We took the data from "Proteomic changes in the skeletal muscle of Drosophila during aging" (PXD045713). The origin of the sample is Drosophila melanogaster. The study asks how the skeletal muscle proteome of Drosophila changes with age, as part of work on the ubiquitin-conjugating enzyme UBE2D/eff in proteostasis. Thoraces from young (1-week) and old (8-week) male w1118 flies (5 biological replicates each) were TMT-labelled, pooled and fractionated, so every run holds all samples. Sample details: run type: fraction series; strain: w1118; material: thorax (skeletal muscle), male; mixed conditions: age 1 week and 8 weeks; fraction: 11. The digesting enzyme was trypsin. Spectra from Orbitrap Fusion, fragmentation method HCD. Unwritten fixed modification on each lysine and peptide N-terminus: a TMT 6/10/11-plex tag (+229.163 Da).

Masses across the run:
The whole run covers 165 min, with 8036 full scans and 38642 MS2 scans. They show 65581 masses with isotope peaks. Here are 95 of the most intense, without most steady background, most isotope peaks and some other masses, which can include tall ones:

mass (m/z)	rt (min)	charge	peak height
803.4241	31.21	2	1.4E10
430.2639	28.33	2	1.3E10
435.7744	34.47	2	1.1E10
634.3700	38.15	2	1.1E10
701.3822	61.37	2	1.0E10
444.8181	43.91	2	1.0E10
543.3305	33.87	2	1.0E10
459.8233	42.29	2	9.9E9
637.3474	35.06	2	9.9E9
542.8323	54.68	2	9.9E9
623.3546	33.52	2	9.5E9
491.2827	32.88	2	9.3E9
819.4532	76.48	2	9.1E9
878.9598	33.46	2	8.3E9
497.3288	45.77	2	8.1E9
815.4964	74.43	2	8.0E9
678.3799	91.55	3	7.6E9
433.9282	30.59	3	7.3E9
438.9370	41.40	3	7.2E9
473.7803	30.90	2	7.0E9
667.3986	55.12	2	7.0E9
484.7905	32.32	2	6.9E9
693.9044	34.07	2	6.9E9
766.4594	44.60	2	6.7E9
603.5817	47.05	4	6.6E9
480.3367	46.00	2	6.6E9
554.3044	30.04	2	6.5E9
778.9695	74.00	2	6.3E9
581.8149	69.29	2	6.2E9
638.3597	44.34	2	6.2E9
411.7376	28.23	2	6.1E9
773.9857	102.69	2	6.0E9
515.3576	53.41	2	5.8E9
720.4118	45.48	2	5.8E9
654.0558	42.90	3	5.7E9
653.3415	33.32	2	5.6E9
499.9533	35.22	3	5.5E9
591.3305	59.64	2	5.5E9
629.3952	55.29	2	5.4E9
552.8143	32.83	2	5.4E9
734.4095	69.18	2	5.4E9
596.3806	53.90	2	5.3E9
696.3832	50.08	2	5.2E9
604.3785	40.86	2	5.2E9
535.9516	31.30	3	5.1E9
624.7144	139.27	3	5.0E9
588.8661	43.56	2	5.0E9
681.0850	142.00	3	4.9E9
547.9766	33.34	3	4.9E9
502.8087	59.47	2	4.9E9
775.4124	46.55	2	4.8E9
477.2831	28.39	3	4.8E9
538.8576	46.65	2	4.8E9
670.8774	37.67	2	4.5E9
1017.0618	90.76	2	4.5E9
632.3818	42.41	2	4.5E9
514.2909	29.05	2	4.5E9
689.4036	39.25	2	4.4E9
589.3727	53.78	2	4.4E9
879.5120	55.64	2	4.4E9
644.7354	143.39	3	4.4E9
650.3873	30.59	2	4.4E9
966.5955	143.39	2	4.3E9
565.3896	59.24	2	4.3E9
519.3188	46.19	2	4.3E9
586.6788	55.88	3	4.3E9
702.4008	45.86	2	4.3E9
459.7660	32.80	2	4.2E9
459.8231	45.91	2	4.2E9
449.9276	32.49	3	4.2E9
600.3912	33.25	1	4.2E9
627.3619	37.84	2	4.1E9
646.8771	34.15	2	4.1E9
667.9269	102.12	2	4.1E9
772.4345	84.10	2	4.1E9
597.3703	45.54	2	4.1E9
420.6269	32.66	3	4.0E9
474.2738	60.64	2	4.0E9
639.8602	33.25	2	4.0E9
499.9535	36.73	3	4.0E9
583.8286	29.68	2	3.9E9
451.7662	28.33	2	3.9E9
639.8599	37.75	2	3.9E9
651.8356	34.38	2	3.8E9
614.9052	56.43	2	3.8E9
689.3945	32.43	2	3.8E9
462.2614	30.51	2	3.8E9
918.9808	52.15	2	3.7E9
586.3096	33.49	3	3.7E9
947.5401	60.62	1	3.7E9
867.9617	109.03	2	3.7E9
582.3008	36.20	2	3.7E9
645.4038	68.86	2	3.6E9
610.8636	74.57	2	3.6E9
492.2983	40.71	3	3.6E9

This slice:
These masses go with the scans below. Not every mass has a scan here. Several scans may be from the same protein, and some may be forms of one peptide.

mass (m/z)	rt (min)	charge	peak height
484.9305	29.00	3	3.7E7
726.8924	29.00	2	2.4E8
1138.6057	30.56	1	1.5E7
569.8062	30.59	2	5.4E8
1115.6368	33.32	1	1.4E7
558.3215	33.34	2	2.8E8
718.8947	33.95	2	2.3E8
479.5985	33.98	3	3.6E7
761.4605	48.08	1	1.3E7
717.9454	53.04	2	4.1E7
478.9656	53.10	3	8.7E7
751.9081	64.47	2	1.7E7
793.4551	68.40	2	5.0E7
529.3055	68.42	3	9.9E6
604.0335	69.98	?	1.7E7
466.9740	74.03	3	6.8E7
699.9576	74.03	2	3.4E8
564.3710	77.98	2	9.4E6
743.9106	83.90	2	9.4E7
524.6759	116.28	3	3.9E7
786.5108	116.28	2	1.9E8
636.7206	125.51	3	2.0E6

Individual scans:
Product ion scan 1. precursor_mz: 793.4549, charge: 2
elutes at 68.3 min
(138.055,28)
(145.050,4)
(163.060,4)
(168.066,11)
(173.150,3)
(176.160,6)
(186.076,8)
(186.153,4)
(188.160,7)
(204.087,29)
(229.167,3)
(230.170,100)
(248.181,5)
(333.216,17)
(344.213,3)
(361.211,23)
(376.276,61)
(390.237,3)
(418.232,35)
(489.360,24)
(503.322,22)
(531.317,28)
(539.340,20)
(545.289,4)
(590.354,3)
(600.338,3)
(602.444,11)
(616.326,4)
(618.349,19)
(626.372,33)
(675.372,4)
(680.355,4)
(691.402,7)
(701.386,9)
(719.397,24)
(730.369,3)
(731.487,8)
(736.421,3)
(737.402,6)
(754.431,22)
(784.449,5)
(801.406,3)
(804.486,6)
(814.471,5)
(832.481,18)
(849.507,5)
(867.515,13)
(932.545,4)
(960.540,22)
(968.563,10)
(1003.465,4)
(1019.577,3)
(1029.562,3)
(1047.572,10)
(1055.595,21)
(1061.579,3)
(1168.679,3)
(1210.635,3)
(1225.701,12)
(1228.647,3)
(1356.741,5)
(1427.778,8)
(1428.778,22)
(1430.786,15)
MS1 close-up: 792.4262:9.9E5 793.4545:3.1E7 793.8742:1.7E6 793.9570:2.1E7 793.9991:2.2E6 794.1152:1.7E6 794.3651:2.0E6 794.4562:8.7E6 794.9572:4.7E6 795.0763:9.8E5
Ions assigned: 376.276 y1+; 539.340 y2+; 626.372 y3+; 754.431 y4+; 867.515 y5+; 968.563 y6+; 1055.595 y7+; 1168.679 y8+; 1225.701 y9+; 361.211 b1+; 418.232 b2+; 531.317 b3+; 618.349 b4+; 719.397 b5+; 832.481 b6+; 960.540 b7+; 1047.572 b8+; 1210.635 b9+; 736.421 y4-H2O+; 737.402 y4-NH3+; 849.507 y5-H2O+; 600.338 b4-H2O+; 701.386 b5-H2O+; 814.471 b6-H2O+; 1029.562 b8-H2O+; 333.216 a1+; 390.237 a2+; 503.322 a3+; 590.354 a4+; 691.402 a5+; 804.486 a6+; 932.545 a7+; 1019.577 a8+; 784.449 prec-H2O++; 230.170 tag ion
Call: MGISTLQSYK
Chance of being right: 0.99
Next best: none

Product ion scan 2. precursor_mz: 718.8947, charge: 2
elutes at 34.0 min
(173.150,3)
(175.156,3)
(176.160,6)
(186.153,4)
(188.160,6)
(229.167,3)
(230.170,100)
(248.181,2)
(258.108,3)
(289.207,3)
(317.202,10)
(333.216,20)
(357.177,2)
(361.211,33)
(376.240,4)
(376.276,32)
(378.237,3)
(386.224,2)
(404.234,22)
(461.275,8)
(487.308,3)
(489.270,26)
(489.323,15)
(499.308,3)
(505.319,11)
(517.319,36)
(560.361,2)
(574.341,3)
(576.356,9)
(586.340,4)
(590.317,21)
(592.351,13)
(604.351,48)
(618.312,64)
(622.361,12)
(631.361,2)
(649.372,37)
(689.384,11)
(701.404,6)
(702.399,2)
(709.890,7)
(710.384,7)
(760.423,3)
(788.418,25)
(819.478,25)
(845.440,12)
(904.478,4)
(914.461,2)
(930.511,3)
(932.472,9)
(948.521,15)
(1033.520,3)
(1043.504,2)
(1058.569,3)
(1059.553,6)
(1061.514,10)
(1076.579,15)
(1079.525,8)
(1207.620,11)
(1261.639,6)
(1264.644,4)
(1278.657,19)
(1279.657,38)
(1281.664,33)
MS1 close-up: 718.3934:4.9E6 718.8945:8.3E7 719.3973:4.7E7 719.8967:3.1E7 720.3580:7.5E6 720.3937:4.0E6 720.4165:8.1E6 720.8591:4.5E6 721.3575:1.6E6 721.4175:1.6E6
Ions assigned: 376.276 y1+; 505.319 y2+; 592.351 y3+; 649.372 y4+; 819.478 y6+; 948.521 y7+; 1076.579 y8+; 361.211 b1+; 489.270 b2+; 618.312 b3+; 788.418 b5+; 845.440 b6+; 932.472 b7+; 1061.514 b8+; 487.308 y2-H2O+; 574.341 y3-H2O+; 631.361 y4-H2O+; 702.399 y5-H2O+; 930.511 y7-H2O+; 1058.569 y8-H2O+; 1059.553 y8-NH3+; 914.461 b7-H2O+; 1043.504 b8-H2O+; 333.216 a1+; 461.275 a2+; 590.317 a3+; 760.423 a5+; 904.478 a7+; 1033.520 a8+; 709.890 prec-H2O++; 710.384 prec-NH3++; 258.108 QE internal; 357.177 QEV internal; 230.170 tag ion
Call: MQEVAGSEK
Chance of being right: 0.99
Next best: none

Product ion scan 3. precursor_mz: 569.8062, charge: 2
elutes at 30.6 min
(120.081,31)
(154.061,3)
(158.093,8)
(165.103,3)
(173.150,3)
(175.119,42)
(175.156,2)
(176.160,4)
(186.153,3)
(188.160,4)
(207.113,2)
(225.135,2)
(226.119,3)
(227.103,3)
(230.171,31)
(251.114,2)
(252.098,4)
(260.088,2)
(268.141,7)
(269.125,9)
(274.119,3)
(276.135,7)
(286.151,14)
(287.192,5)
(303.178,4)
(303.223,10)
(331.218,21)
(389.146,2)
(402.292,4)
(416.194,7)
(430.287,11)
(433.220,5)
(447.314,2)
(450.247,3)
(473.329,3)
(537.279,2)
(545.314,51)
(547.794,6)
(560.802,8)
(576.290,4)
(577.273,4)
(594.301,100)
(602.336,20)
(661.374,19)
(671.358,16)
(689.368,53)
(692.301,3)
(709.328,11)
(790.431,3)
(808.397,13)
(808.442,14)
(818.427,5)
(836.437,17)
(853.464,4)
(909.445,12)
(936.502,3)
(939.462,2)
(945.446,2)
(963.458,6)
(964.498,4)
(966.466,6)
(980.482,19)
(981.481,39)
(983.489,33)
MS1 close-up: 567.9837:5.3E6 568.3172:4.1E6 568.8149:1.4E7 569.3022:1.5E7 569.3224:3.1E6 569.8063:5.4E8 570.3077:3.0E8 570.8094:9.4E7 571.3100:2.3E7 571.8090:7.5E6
Ions assigned: 175.119 y1+; 303.178 y2+; 450.247 y3+; 537.279 y4+; 594.301 y5+; 709.328 y6+; 808.397 y7+; 331.218 b1+; 430.287 b2+; 545.314 b3+; 602.336 b4+; 689.368 b5+; 836.437 b6+; 964.498 b7+; 158.093 y1-NH3+; 286.151 y2-NH3+; 433.220 y3-NH3+; 576.290 y5-H2O+; 577.273 y5-NH3+; 692.301 y6-NH3+; 671.358 b5-H2O+; 818.427 b6-H2O+; 303.223 a1+; 402.292 a2+; 661.374 a5+; 808.442 a6+; 936.502 a7+; 560.802 prec-H2O++; 260.088 DGS internal; 276.135 FQ internal; 120.081 immonium F; 230.171 tag ion
Call: TVDGSFQR
Chance of being right: 0.99
Next best: none

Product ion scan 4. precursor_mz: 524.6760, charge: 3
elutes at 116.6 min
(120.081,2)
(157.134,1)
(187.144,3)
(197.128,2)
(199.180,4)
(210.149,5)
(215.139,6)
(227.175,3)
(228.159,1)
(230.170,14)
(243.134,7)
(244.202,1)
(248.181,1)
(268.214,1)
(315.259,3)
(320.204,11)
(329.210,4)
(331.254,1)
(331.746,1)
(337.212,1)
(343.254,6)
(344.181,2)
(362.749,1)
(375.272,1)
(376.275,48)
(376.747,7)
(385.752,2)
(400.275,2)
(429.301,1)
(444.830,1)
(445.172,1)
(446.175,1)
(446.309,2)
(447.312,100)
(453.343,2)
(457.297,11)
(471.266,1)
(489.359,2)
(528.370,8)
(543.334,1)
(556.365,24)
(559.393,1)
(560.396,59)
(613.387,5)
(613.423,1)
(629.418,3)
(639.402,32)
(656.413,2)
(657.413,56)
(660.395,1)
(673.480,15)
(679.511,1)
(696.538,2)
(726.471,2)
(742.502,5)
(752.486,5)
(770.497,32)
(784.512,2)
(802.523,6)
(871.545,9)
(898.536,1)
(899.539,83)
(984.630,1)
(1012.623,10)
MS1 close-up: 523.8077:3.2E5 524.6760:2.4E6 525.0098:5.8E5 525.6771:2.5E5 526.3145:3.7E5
Ions assigned: 376.275 y1+; 447.312 y2+; 560.396 y3+; 673.480 y4+; 802.523 y5+; 343.254 b1+; 400.275 b2+; 457.297 b3+; 556.365 b4+; 657.413 b5+; 770.497 b6+; 899.539 b7+; 1012.623 b8+; 784.512 y5-H2O+; 639.402 b5-H2O+; 752.486 b6-H2O+; 315.259 a1+; 429.301 a3+; 528.370 a4+; 629.418 a5+; 742.502 a6+; 871.545 a7+; 984.630 a8+; 187.144 TL-CO internal; 197.128 TL-H2O internal; 199.180 IL-CO internal; 215.139 TL internal; 227.175 IL internal; 243.134 LE internal; 344.181 TLE internal; 230.170 tag ion
Call: IGGVTLEILAK
Chance of being right: 0.99
Next best: none

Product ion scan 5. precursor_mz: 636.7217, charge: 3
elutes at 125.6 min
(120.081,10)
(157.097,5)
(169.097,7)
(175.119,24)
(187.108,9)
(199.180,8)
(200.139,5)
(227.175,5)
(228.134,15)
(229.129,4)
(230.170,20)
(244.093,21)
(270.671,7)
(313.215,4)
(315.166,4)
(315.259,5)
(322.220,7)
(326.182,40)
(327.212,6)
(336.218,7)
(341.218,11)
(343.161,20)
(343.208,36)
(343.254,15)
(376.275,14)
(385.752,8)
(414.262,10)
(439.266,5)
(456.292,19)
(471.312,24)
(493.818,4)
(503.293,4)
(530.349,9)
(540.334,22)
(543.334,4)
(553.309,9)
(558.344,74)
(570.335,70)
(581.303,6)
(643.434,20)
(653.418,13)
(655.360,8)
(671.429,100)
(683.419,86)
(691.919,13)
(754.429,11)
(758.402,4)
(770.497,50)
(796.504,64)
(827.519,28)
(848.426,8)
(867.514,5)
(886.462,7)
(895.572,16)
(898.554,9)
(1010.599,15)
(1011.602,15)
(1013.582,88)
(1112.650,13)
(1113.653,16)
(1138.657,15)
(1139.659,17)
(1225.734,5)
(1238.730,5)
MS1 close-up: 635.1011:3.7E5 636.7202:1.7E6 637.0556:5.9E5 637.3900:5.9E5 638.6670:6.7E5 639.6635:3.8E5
Ions assigned: 175.119 y1+; 343.208 y3+; 456.292 y4+; 570.335 y5+; 683.419 y6+; 796.504 y7+; 895.572 y8+; 1010.599 y9+; 1138.657 y11+; 343.254 b1+; 471.312 b2+; 558.344 b3+; 671.429 b4+; 770.497 b5+; 827.519 b6+; 898.554 b7+; 1013.582 b8+; 1112.650 b9+; 1225.734 b10+; 229.129 y2-NH3+; 326.182 y3-NH3+; 439.266 y4-NH3+; 553.309 y5-NH3+; 540.334 b3-H2O+; 653.418 b4-H2O+; 315.259 a1+; 530.349 a3+; 643.434 a4+; 157.097 VG internal; 169.097 PA internal; 199.180 LI-CO internal; 200.139 IN-CO internal; 227.175 LI internal; 228.134 IN internal; 244.093 GAD internal; 341.218 LIN internal; 343.161 VGAD internal; 230.170 tag ion; 1011.602 y9+ M+1; 1113.653 b9+ M+1; 1139.659 y11+ M+1
Call: LQSIVGADVLINLPAR
Chance of being right: 0.99
Next best: none

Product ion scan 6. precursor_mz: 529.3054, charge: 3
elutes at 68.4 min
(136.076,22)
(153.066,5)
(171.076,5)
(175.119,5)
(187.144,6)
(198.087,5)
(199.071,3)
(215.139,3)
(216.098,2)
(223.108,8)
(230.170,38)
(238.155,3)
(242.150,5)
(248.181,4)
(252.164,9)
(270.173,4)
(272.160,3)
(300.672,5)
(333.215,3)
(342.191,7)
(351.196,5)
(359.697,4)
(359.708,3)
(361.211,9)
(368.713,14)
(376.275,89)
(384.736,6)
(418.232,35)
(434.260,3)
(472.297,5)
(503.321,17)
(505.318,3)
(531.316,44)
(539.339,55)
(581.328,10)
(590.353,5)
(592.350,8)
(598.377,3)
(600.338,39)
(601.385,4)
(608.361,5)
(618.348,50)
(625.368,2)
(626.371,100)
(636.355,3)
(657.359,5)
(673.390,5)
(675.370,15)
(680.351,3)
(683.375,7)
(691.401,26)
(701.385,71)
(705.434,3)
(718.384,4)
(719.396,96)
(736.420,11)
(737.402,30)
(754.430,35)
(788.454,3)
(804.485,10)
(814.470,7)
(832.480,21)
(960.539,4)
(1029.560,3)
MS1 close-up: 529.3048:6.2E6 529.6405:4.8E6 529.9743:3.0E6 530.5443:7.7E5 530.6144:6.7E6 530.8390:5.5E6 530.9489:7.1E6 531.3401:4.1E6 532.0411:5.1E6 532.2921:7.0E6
The same neutral mass as scan 1, at another charge and at about the same time. The peaks in common include that scan's b4+, b5+, b6+, b7+, y1+, y2+, y3+ and y4+.
Ions assigned: 376.275 y1+; 539.339 y2+; 270.173 y2++; 626.371 y3+; 754.430 y4+; 434.260 y5++; 361.211 b1+; 418.232 b2+; 531.316 b3+; 618.348 b4+; 719.396 b5+; 832.480 b6+; 960.539 b7+; 608.361 y3-H2O+; 736.420 y4-H2O+; 737.402 y4-NH3+; 368.713 y4-H2O++; 600.338 b4-H2O+; 701.385 b5-H2O+; 814.470 b6-H2O+; 1029.560 b8-H2O+; 333.215 a1+; 503.321 a3+; 590.353 a4+; 691.401 a5+; 804.485 a6+; 187.144 TL-CO internal; 198.087 QS-H2O internal; 215.139 TL internal; 216.098 QS internal; 242.150 LQ internal; 136.076 immonium Y; 230.170 tag ion
Call: MGISTLQSYK
Chance of being right: 0.99
Next best: none

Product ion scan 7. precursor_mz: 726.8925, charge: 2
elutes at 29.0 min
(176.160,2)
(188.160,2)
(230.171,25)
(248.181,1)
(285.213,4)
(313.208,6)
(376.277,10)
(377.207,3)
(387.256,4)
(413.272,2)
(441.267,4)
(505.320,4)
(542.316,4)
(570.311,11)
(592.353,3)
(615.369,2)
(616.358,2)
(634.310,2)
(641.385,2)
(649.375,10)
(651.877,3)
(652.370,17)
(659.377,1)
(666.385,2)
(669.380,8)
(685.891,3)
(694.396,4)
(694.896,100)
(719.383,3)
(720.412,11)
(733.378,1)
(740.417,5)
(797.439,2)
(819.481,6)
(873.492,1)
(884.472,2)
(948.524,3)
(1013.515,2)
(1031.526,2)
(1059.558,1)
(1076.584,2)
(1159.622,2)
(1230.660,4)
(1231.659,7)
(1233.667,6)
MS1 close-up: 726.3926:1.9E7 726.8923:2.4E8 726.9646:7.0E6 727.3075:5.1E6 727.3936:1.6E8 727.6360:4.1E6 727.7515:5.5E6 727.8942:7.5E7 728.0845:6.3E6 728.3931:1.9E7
Against scan 2, the neutral mass is about 16.00 Da heavier. Shared peaks include that scan's y1+, y2+, y3+, y4+, y6+, y7+ and y8+. Moved by the same mass: scan 2's b1+ to 377.207, b3+ to 634.310.
Ions assigned: 376.277 y1+; 505.320 y2+; 592.353 y3+; 649.375 y4+; 720.412 y5+; 819.481 y6+; 948.524 y7+; 1076.584 y8+; 377.207 b1+; 634.310 b3+; 733.378 b4+; 1059.558 y8-NH3+; 441.267 b2-CH4SO+; 570.311 b3-CH4SO+; 669.380 b4-CH4SO+; 740.417 b5-CH4SO+; 797.439 b6-CH4SO+; 884.472 b7-CH4SO+; 1013.515 b8-CH4SO+; 694.896 prec-CH4SO++; 230.171 tag ion
Call: M(ox)QEVAGSEK
Chance of being right: 0.99
Next best: none

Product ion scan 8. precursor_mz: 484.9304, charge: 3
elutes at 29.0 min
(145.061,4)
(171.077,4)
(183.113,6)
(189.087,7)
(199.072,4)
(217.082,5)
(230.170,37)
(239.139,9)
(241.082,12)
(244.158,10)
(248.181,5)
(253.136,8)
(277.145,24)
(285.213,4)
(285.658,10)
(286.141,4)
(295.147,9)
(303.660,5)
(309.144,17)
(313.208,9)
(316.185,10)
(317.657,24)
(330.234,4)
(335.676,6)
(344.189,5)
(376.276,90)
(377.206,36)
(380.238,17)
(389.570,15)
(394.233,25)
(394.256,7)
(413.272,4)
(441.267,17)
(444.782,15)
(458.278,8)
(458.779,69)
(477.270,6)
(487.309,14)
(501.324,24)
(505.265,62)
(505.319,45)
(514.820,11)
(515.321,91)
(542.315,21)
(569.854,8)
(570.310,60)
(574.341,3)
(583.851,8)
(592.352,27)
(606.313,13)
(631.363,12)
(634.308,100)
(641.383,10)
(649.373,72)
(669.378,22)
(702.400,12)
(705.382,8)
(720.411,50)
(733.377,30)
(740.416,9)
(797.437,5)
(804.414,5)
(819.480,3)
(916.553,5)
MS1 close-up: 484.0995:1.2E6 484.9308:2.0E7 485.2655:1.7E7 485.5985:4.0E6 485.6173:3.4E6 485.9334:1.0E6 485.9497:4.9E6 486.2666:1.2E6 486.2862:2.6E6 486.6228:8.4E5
Same neutral mass as scan 7, at another charge and at about the same time. Shared peaks include scan 7's b3+, b4+, y1+, y2+, y3+, y4+, y5+ and y6+.
Ions assigned: 376.276 y1+; 505.319 y2+; 592.352 y3+; 649.373 y4+; 720.411 y5+; 819.480 y6+; 377.206 b1+; 505.265 b2+; 634.308 b3+; 733.377 b4+; 804.414 b5+; 487.309 y2-H2O+; 244.158 y2-H2O++; 574.341 y3-H2O+; 631.363 y4-H2O+; 316.185 y4-H2O++; 702.400 y5-H2O+; 441.267 b2-CH4SO+; 570.310 b3-CH4SO+; 669.378 b4-CH4SO+; 740.416 b5-CH4SO+; 797.437 b6-CH4SO+; 477.270 a2+; 606.313 a3+; 705.382 a4+; 145.061 GS internal; 189.087 SE-CO internal; 199.072 SE-H2O internal; 217.082 SE internal; 230.170 tag ion
Call: M(ox)QEVAGSEK
Chance of being right: 0.99
Next best: none

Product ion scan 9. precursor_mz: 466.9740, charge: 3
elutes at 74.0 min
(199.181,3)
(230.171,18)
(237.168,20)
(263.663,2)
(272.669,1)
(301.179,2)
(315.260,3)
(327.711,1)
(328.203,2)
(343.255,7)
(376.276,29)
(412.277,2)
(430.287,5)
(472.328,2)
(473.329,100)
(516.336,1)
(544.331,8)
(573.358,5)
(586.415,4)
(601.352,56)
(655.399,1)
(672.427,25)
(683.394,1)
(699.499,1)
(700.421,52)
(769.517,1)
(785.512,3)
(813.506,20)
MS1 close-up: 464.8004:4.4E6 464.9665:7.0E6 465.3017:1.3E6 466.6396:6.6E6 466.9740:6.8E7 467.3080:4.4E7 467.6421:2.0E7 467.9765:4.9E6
Ions assigned: 376.276 y1+; 473.329 y2+; 237.168 y2++; 586.415 y3+; 699.499 y4+; 343.255 b1+; 430.287 b2+; 544.331 b3+; 601.352 b4+; 700.421 b5+; 813.506 b6+; 412.277 b2-H2O+; 683.394 b5-NH3+; 315.260 a1+; 516.336 a3+; 573.358 a4+; 672.427 a5+; 785.512 a6+; 230.171 tag ion
Call: LSNGVLIPK
Chance of being right: 0.99
Next best: none

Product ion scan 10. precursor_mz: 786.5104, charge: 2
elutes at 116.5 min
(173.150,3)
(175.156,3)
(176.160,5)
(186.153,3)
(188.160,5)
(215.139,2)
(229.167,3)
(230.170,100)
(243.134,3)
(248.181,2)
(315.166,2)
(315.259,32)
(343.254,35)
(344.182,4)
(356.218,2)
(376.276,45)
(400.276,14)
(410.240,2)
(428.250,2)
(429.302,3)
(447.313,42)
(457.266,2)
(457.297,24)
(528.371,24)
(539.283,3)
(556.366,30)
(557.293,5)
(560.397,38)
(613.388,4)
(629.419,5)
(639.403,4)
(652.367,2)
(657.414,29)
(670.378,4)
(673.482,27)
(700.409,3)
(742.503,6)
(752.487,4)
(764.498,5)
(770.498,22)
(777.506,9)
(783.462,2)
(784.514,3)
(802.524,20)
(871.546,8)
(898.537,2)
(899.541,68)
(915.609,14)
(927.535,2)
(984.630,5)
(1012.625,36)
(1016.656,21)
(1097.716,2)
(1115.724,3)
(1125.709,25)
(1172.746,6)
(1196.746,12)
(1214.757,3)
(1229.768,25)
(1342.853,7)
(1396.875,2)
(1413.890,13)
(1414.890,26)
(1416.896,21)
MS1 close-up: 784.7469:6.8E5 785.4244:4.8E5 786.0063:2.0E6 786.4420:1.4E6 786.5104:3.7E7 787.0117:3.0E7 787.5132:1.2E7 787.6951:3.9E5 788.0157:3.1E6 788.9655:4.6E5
The same neutral mass as scan 4, in a different charge state and at about the same time. Shared peaks include scan 4's b6+, b7+, b8+, y1+, y2+, y3+, y4+ and y5+.
Ions assigned: 376.276 y1+; 447.313 y2+; 560.397 y3+; 673.482 y4+; 802.524 y5+; 915.609 y6+; 1016.656 y7+; 1115.724 y8+; 1172.746 y9+; 1229.768 y10+; 343.254 b1+; 400.276 b2+; 457.297 b3+; 556.366 b4+; 657.414 b5+; 770.498 b6+; 899.541 b7+; 1012.625 b8+; 1125.709 b9+; 1196.746 b10+; 784.514 y5-H2O+; 1097.716 y8-H2O+; 639.403 b5-H2O+; 752.487 b6-H2O+; 315.259 a1+; 429.302 a3+; 528.371 a4+; 629.419 a5+; 742.503 a6+; 871.546 a7+; 984.630 a8+; 777.506 prec-H2O++; 215.139 TL internal; 243.134 LE internal; 315.166 GGVT internal; 344.182 TLE internal; 356.218 LEI internal; 457.266 TLEI internal; 230.170 tag ion
Call: IGGVTLEILAK
Chance of being right: 0.99
Next best: none

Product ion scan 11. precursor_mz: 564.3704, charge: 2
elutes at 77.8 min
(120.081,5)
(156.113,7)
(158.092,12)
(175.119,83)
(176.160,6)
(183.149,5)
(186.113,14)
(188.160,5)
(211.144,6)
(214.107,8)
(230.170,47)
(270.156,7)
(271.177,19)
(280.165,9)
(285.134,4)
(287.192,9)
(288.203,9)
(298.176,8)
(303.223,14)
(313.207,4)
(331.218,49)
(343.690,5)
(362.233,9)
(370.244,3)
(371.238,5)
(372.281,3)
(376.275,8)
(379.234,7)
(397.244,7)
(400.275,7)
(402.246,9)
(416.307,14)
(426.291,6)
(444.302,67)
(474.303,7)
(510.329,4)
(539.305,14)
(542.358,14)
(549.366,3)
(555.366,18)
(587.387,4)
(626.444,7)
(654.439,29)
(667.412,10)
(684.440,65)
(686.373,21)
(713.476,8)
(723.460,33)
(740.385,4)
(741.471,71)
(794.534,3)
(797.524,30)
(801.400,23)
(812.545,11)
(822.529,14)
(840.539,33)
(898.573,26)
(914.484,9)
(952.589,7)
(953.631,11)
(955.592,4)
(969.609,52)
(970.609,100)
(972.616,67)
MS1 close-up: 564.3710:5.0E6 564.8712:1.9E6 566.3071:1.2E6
Ions assigned: 175.119 y1+; 288.203 y2+; 474.303 y4+; 587.387 y5+; 684.440 y6+; 797.524 y7+; 331.218 b1+; 444.302 b2+; 654.439 b4+; 741.471 b5+; 840.539 b6+; 953.631 b7+; 158.092 y1-NH3+; 271.177 y2-NH3+; 370.244 y3-NH3+; 667.412 y6-NH3+; 426.291 b2-H2O+; 723.460 b5-H2O+; 822.529 b6-H2O+; 303.223 a1+; 416.307 a2+; 626.444 a4+; 713.476 a5+; 812.545 a6+; 555.366 prec-H2O++; 183.149 LP-CO internal; 211.144 LP internal; 280.165 PLS-H2O internal; 298.176 PLS internal; 397.244 PLSV internal; 510.329 PLSVL internal; 230.170 tag ion
Call: TLPLSVLR
Chance of being right: 0.99
Next best: none

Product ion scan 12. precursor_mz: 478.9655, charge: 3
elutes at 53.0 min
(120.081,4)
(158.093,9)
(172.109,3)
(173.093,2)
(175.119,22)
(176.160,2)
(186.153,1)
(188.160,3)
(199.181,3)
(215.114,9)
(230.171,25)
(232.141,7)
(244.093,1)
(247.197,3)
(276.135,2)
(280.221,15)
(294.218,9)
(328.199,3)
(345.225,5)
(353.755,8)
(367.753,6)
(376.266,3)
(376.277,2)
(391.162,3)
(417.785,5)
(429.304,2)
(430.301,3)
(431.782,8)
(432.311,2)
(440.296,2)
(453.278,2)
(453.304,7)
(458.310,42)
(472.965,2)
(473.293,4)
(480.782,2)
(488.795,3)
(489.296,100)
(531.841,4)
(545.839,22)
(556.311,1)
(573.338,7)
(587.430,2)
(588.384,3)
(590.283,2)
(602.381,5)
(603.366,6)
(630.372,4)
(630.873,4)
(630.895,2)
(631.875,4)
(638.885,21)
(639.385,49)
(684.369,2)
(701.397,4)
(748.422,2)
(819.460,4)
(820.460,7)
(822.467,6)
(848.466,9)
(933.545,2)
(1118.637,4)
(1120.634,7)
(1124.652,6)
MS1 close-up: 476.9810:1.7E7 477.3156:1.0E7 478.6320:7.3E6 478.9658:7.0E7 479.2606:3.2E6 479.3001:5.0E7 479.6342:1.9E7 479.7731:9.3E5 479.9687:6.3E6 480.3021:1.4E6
Ions assigned: 175.119 y1+; 232.141 y2+; 345.225 y3+; 458.310 y4+; 573.338 y5+; 701.397 y6+; 848.466 y7+; 587.430 b1+; 294.218 b1++; 367.753 b2++; 431.782 b3++; 489.296 b4++; 545.839 b5++; 602.381 b6++; 630.895 b7++; 158.093 y1-NH3+; 215.114 y2-NH3+; 328.199 y3-NH3+; 440.296 y4-H2O+; 556.311 y5-NH3+; 684.369 y6-NH3+; 480.782 b4-NH3++; 472.965 prec-H2O+++; 473.293 prec-NH3+++; 244.093 QD internal; 276.135 FQ internal; 391.162 FQD internal; 120.081 immonium F; 230.171 tag ion
Call: KFQDLIGR
Chance of being right: 0.99
Next best: none

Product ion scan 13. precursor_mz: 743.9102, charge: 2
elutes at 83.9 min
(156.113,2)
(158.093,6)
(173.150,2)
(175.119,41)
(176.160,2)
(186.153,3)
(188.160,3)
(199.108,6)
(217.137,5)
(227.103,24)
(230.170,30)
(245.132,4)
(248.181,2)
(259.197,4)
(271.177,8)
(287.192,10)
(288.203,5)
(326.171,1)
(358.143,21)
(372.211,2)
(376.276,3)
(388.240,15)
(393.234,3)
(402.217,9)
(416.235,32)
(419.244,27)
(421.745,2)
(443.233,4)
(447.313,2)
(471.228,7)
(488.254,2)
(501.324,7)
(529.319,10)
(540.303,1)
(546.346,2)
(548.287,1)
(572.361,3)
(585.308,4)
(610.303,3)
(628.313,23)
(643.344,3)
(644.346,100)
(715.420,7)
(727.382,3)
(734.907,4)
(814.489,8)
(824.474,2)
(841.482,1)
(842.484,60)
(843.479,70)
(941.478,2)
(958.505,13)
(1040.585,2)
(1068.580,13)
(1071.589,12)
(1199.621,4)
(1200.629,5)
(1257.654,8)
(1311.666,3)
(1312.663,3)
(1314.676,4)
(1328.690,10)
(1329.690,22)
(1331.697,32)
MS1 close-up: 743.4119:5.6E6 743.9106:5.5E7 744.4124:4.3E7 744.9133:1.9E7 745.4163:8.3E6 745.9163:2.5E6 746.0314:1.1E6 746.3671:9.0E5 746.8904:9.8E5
Ions assigned: 175.119 y1+; 288.203 y2+; 419.244 y3+; 548.287 y4+; 843.479 y7+; 958.505 y8+; 1071.589 y9+; 1200.629 y10+; 287.192 b1+; 416.235 b2+; 529.319 b3+; 644.346 b4+; 842.484 b6+; 1068.580 b8+; 1199.621 b9+; 158.093 y1-NH3+; 271.177 y2-NH3+; 402.217 y3-NH3+; 628.313 y5-NH3+; 727.382 y6-NH3+; 941.478 y8-NH3+; 824.474 b6-H2O+; 259.197 a1+; 388.240 a2+; 501.324 a3+; 814.489 a6+; 1040.585 a8+; 734.907 prec-H2O++; 199.108 PE-CO internal; 217.137 ML-CO internal; 227.103 PE internal; 245.132 ML internal; 326.171 VPE internal; 358.143 PEM internal; 471.228 PEML internal; 230.170 tag ion
Call: GEIDVVPEMLR
Chance of being right: 0.99
Next best: none

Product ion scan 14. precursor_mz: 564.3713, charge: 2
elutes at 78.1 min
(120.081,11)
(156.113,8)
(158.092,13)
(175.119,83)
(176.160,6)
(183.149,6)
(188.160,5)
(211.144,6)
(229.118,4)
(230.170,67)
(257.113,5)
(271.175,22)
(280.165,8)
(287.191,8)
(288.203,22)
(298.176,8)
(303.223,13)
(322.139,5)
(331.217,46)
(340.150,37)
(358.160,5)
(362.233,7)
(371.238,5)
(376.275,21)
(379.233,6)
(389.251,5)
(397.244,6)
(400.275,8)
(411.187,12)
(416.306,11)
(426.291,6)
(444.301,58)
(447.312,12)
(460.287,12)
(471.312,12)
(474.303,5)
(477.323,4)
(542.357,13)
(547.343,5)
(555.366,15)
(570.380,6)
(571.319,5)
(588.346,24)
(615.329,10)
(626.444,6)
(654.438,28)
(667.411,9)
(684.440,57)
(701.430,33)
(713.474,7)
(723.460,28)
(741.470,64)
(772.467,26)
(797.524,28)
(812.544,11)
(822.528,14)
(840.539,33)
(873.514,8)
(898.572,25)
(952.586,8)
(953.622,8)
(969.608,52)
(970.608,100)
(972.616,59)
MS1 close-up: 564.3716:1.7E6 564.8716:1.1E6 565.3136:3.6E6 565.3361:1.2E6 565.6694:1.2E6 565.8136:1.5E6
The same precursor as scan 11 and at about the same time. The peaks in common include scan 11's b5+, b6+, b7+, y1+, y2+, y4+, y6+ and y7+.
Ions assigned: 175.119 y1+; 288.203 y2+; 474.303 y4+; 684.440 y6+; 797.524 y7+; 331.217 b1+; 444.301 b2+; 654.438 b4+; 741.470 b5+; 840.539 b6+; 953.622 b7+; 158.092 y1-NH3+; 271.175 y2-NH3+; 667.411 y6-NH3+; 426.291 b2-H2O+; 723.460 b5-H2O+; 822.528 b6-H2O+; 303.223 a1+; 416.306 a2+; 626.444 a4+; 713.474 a5+; 812.544 a6+; 555.366 prec-H2O++; 183.149 LP-CO internal; 211.144 LP internal; 280.165 PLS-H2O internal; 298.176 PLS internal; 397.244 PLSV internal; 230.170 tag ion
Call: TLPLSVLR
Chance of being right: 0.99
Next best: none

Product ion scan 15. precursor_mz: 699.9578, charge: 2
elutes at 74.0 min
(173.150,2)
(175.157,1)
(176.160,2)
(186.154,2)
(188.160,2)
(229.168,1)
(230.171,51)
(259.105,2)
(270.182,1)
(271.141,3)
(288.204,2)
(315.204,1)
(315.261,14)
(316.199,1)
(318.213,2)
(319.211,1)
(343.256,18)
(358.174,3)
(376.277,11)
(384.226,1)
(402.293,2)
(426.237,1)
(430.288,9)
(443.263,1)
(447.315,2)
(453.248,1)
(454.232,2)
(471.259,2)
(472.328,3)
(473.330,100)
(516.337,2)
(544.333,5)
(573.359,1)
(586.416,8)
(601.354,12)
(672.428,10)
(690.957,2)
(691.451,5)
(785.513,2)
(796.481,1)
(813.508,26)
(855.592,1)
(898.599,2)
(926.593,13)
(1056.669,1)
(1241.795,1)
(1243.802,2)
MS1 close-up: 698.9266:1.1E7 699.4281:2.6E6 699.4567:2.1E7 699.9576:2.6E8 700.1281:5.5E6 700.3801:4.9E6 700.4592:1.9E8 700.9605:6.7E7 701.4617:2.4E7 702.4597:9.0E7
The same neutral mass as scan 9, in a different charge state and at about the same time. Recurring here: scan 9's b1+, b2+, b3+, b4+, b6+, y1+, y2+ and y3+.
Ions assigned: 376.277 y1+; 473.330 y2+; 586.416 y3+; 855.592 y6+; 1056.669 y8+; 343.256 b1+; 430.288 b2+; 544.333 b3+; 601.354 b4+; 813.508 b6+; 926.593 b7+; 796.481 b6-NH3+; 315.261 a1+; 402.293 a2+; 516.337 a3+; 573.359 a4+; 785.513 a6+; 898.599 a7+; 690.957 prec-H2O++; 691.451 prec-NH3++; 259.105 SNG internal; 270.182 GVL internal; 271.141 NGV internal; 358.174 SNGV internal; 384.226 NGVL internal; 230.171 tag ion
Call: LSNGVLIPK
Chance of being right: 0.99
Next best: none

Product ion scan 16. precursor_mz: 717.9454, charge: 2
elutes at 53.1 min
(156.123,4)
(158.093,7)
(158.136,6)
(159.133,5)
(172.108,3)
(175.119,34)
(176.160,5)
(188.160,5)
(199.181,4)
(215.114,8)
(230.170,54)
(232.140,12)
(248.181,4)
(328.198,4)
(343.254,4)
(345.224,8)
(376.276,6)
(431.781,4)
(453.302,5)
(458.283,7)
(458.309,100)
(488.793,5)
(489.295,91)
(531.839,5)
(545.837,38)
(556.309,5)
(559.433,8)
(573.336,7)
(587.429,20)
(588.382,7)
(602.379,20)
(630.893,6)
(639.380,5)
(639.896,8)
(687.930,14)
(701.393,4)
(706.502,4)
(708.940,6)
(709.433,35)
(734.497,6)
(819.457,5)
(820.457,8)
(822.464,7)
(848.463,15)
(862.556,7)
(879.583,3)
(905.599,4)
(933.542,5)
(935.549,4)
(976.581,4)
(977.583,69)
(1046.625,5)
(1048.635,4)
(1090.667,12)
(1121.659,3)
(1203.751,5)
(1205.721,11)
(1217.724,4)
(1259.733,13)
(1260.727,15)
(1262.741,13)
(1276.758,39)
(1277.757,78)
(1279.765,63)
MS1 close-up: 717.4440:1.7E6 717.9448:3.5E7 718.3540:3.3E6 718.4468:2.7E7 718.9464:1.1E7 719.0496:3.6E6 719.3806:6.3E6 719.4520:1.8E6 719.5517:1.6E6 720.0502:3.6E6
The same neutral mass as scan 12, at another charge and at about the same time. Recurring here: that scan's b7++, y1+, y2+, y3+, y4+, y5+, y6+ and y7+.
Ions assigned: 175.119 y1+; 232.140 y2+; 345.224 y3+; 458.309 y4+; 573.336 y5+; 701.393 y6+; 848.463 y7+; 587.429 b1+; 734.497 b2+; 862.556 b3+; 977.583 b4+; 489.295 b4++; 1090.667 b5+; 545.837 b5++; 1203.751 b6+; 602.379 b6++; 630.893 b7++; 158.093 y1-NH3+; 215.114 y2-NH3+; 328.198 y3-NH3+; 556.309 y5-NH3+; 559.433 a1+; 706.502 a2+; 708.940 prec-H2O++; 709.433 prec-NH3++; 230.170 tag ion
Call: KFQDLIGR
Chance of being right: 0.99
Next best: none

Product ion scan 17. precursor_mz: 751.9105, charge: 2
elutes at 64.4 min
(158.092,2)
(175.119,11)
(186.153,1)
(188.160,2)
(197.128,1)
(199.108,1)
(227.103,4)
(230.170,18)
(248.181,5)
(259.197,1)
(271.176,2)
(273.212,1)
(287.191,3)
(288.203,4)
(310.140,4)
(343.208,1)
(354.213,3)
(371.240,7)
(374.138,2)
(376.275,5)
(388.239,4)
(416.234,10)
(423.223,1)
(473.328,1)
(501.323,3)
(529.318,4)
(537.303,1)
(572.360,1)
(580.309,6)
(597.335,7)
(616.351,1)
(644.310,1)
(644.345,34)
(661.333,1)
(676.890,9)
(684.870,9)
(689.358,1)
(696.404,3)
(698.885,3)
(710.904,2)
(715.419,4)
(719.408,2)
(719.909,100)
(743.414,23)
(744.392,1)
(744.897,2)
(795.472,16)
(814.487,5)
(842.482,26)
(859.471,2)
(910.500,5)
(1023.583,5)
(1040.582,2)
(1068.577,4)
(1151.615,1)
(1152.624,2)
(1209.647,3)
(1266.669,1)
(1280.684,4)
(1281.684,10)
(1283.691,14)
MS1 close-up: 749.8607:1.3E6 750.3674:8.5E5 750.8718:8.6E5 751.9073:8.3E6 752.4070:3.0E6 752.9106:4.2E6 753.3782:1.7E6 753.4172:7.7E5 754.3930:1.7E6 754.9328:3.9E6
Against scan 13, this peptide measures about 16.00 Da heavier. Recurring here: that scan's b1+, b2+, b3+, b4+, b6+, b8+, y1+ and y2+. Shifted by that mass: scan 13's y7+ to 859.471.
Ions assigned: 175.119 y1+; 288.203 y2+; 661.333 y5+; 859.471 y7+; 287.191 b1+; 416.234 b2+; 529.318 b3+; 644.345 b4+; 743.414 b5+; 842.482 b6+; 1068.577 b8+; 158.092 y1-NH3+; 271.176 y2-NH3+; 371.240 y3-CH4SO+; 597.335 y5-CH4SO+; 644.310 y5-NH3+; 696.404 y6-CH4SO+; 795.472 y7-CH4SO+; 910.500 y8-CH4SO+; 1023.583 y9-CH4SO+; 1152.624 y10-CH4SO+; 1151.615 b9-CH4SO+; 259.197 a1+; 388.239 a2+; 501.323 a3+; 616.351 a4+; 715.419 a5+; 814.487 a6+; 1040.582 a8+; 719.909 prec-CH4SO++; 374.138 PEM(ox) internal; 230.170 tag ion
Call: GEIDVVPEM(ox)LR
Chance of being right: 0.99
Next best: none

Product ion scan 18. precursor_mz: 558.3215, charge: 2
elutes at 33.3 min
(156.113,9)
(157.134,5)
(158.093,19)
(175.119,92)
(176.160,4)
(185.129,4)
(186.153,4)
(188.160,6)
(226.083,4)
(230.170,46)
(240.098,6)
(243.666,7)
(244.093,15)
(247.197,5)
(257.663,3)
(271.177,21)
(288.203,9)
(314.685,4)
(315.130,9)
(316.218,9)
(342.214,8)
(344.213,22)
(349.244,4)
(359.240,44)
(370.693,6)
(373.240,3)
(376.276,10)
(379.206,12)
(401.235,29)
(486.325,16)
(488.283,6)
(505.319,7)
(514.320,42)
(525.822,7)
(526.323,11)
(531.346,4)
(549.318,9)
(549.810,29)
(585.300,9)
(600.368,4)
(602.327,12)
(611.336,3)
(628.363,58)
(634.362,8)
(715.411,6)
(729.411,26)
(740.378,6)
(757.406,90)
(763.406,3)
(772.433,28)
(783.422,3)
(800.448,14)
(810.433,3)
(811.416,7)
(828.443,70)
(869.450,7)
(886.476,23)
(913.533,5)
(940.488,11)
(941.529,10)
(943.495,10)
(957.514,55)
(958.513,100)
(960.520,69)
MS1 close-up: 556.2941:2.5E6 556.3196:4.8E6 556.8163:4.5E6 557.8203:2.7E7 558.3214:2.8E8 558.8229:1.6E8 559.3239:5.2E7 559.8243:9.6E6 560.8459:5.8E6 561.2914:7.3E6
Ions assigned: 175.119 y1+; 288.203 y2+; 359.240 y3+; 488.283 y4+; 602.327 y5+; 715.411 y6+; 772.433 y7+; 344.213 b1+; 401.235 b2+; 514.320 b3+; 628.363 b4+; 757.406 b5+; 828.443 b6+; 941.529 b7+; 158.093 y1-NH3+; 271.177 y2-NH3+; 342.214 y3-NH3+; 585.300 y5-NH3+; 611.336 b4-NH3+; 740.378 b5-NH3+; 810.433 b6-H2O+; 811.416 b6-NH3+; 316.218 a1+; 373.240 a2+; 486.325 a3+; 600.368 a4+; 729.411 a5+; 800.448 a6+; 913.533 a7+; 549.318 prec-H2O++; 549.810 prec-NH3++; 157.134 AL-CO internal; 185.129 AL internal; 226.083 NE-H2O internal; 244.093 NE internal; 315.130 NEA internal; 230.170 tag ion
Call: NGINEALR
Chance of being right: 0.99
Next best: none

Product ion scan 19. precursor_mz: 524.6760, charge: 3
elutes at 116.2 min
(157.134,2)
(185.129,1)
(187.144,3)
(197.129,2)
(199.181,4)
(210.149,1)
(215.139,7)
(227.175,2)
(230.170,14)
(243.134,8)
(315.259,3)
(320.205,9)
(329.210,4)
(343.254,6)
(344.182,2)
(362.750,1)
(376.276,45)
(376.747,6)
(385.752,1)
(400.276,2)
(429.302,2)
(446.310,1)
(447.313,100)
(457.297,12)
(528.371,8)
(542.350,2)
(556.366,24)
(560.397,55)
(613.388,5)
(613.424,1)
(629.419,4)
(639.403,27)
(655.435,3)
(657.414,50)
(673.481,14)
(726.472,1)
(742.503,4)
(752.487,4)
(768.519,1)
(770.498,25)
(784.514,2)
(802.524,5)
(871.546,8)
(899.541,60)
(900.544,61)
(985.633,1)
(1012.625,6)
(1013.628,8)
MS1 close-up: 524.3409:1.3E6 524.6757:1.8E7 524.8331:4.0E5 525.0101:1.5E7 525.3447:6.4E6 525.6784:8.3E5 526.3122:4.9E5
Same precursor as scan 4 and at about the same time. Shared peaks include that scan's b6+, b7+, b8+, y1+, y2+, y3+, y4+ and y5+.
Ions assigned: 376.276 y1+; 447.313 y2+; 560.397 y3+; 673.481 y4+; 802.524 y5+; 343.254 b1+; 400.276 b2+; 457.297 b3+; 556.366 b4+; 657.414 b5+; 770.498 b6+; 899.541 b7+; 1012.625 b8+; 784.514 y5-H2O+; 639.403 b5-H2O+; 752.487 b6-H2O+; 315.259 a1+; 429.302 a3+; 528.371 a4+; 629.419 a5+; 742.503 a6+; 871.546 a7+; 157.134 LA-CO internal; 185.129 LA internal; 187.144 TL-CO internal; 197.129 TL-H2O internal; 199.181 IL-CO internal; 215.139 TL internal; 227.175 IL internal; 243.134 LE internal; 344.182 TLE internal; 230.170 tag ion; 900.544 b7+ M+1; 1013.628 b8+ M+1
Call: IGGVTLEILAK
Chance of being right: 0.99
Next best: none

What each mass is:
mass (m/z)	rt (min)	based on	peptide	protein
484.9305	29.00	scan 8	M(ox)QEVAGSEK	Glts
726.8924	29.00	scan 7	M(ox)QEVAGSEK	Glts
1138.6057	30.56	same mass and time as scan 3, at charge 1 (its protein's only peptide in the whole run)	TVDGSFQR	LP18071p (F0JAP7) (rests on one peptide)
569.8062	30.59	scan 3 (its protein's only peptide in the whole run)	TVDGSFQR	LP18071p (F0JAP7) (rests on one peptide)
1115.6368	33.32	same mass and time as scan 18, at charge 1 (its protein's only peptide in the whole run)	NGINEALR	GH18178p (Q8MR56) (rests on one peptide)
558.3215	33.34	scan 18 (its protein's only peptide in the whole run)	NGINEALR	GH18178p (Q8MR56) (rests on one peptide)
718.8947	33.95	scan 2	MQEVAGSEK	Glts
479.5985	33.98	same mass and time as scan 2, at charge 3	MQEVAGSEK	Glts
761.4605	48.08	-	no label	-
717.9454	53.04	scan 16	KFQDLIGR	Glts
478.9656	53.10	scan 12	KFQDLIGR	Glts
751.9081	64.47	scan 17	GEIDVVPEM(ox)LR	Cyp313a1
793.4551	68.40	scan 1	MGISTLQSYK	Glts
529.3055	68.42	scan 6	MGISTLQSYK	Glts
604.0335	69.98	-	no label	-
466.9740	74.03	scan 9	LSNGVLIPK	Cyp313a1
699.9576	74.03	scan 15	LSNGVLIPK	Cyp313a1
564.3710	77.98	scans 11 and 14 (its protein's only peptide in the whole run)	TLPLSVLR	LD42916p (Q9VLP5) (rests on one peptide)
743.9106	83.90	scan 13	GEIDVVPEMLR	Cyp313a1
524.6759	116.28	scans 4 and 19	IGGVTLEILAK	Glts
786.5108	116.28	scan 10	IGGVTLEILAK	Glts
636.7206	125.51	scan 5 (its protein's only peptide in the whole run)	LQSIVGADVLINLPAR	cin (rests on one peptide)

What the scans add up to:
- Scans 1, 2, 4, 6, 7, 8, 10, 12, 16 and 19: 4 peptides of Glutamate synthase [NADH] (Glts, M9NFH8). These scans cover residues 808-817, 843-853, 1258-1265 and 2011-2019 of its 2115 residues.
- Scans 9, 13, 15 and 17: 2 peptides of Probable cytochrome P450 313a1 (Cyp313a1, Q9VFJ0). These scans cover residues 164-174 and 377-385 of its 492 residues.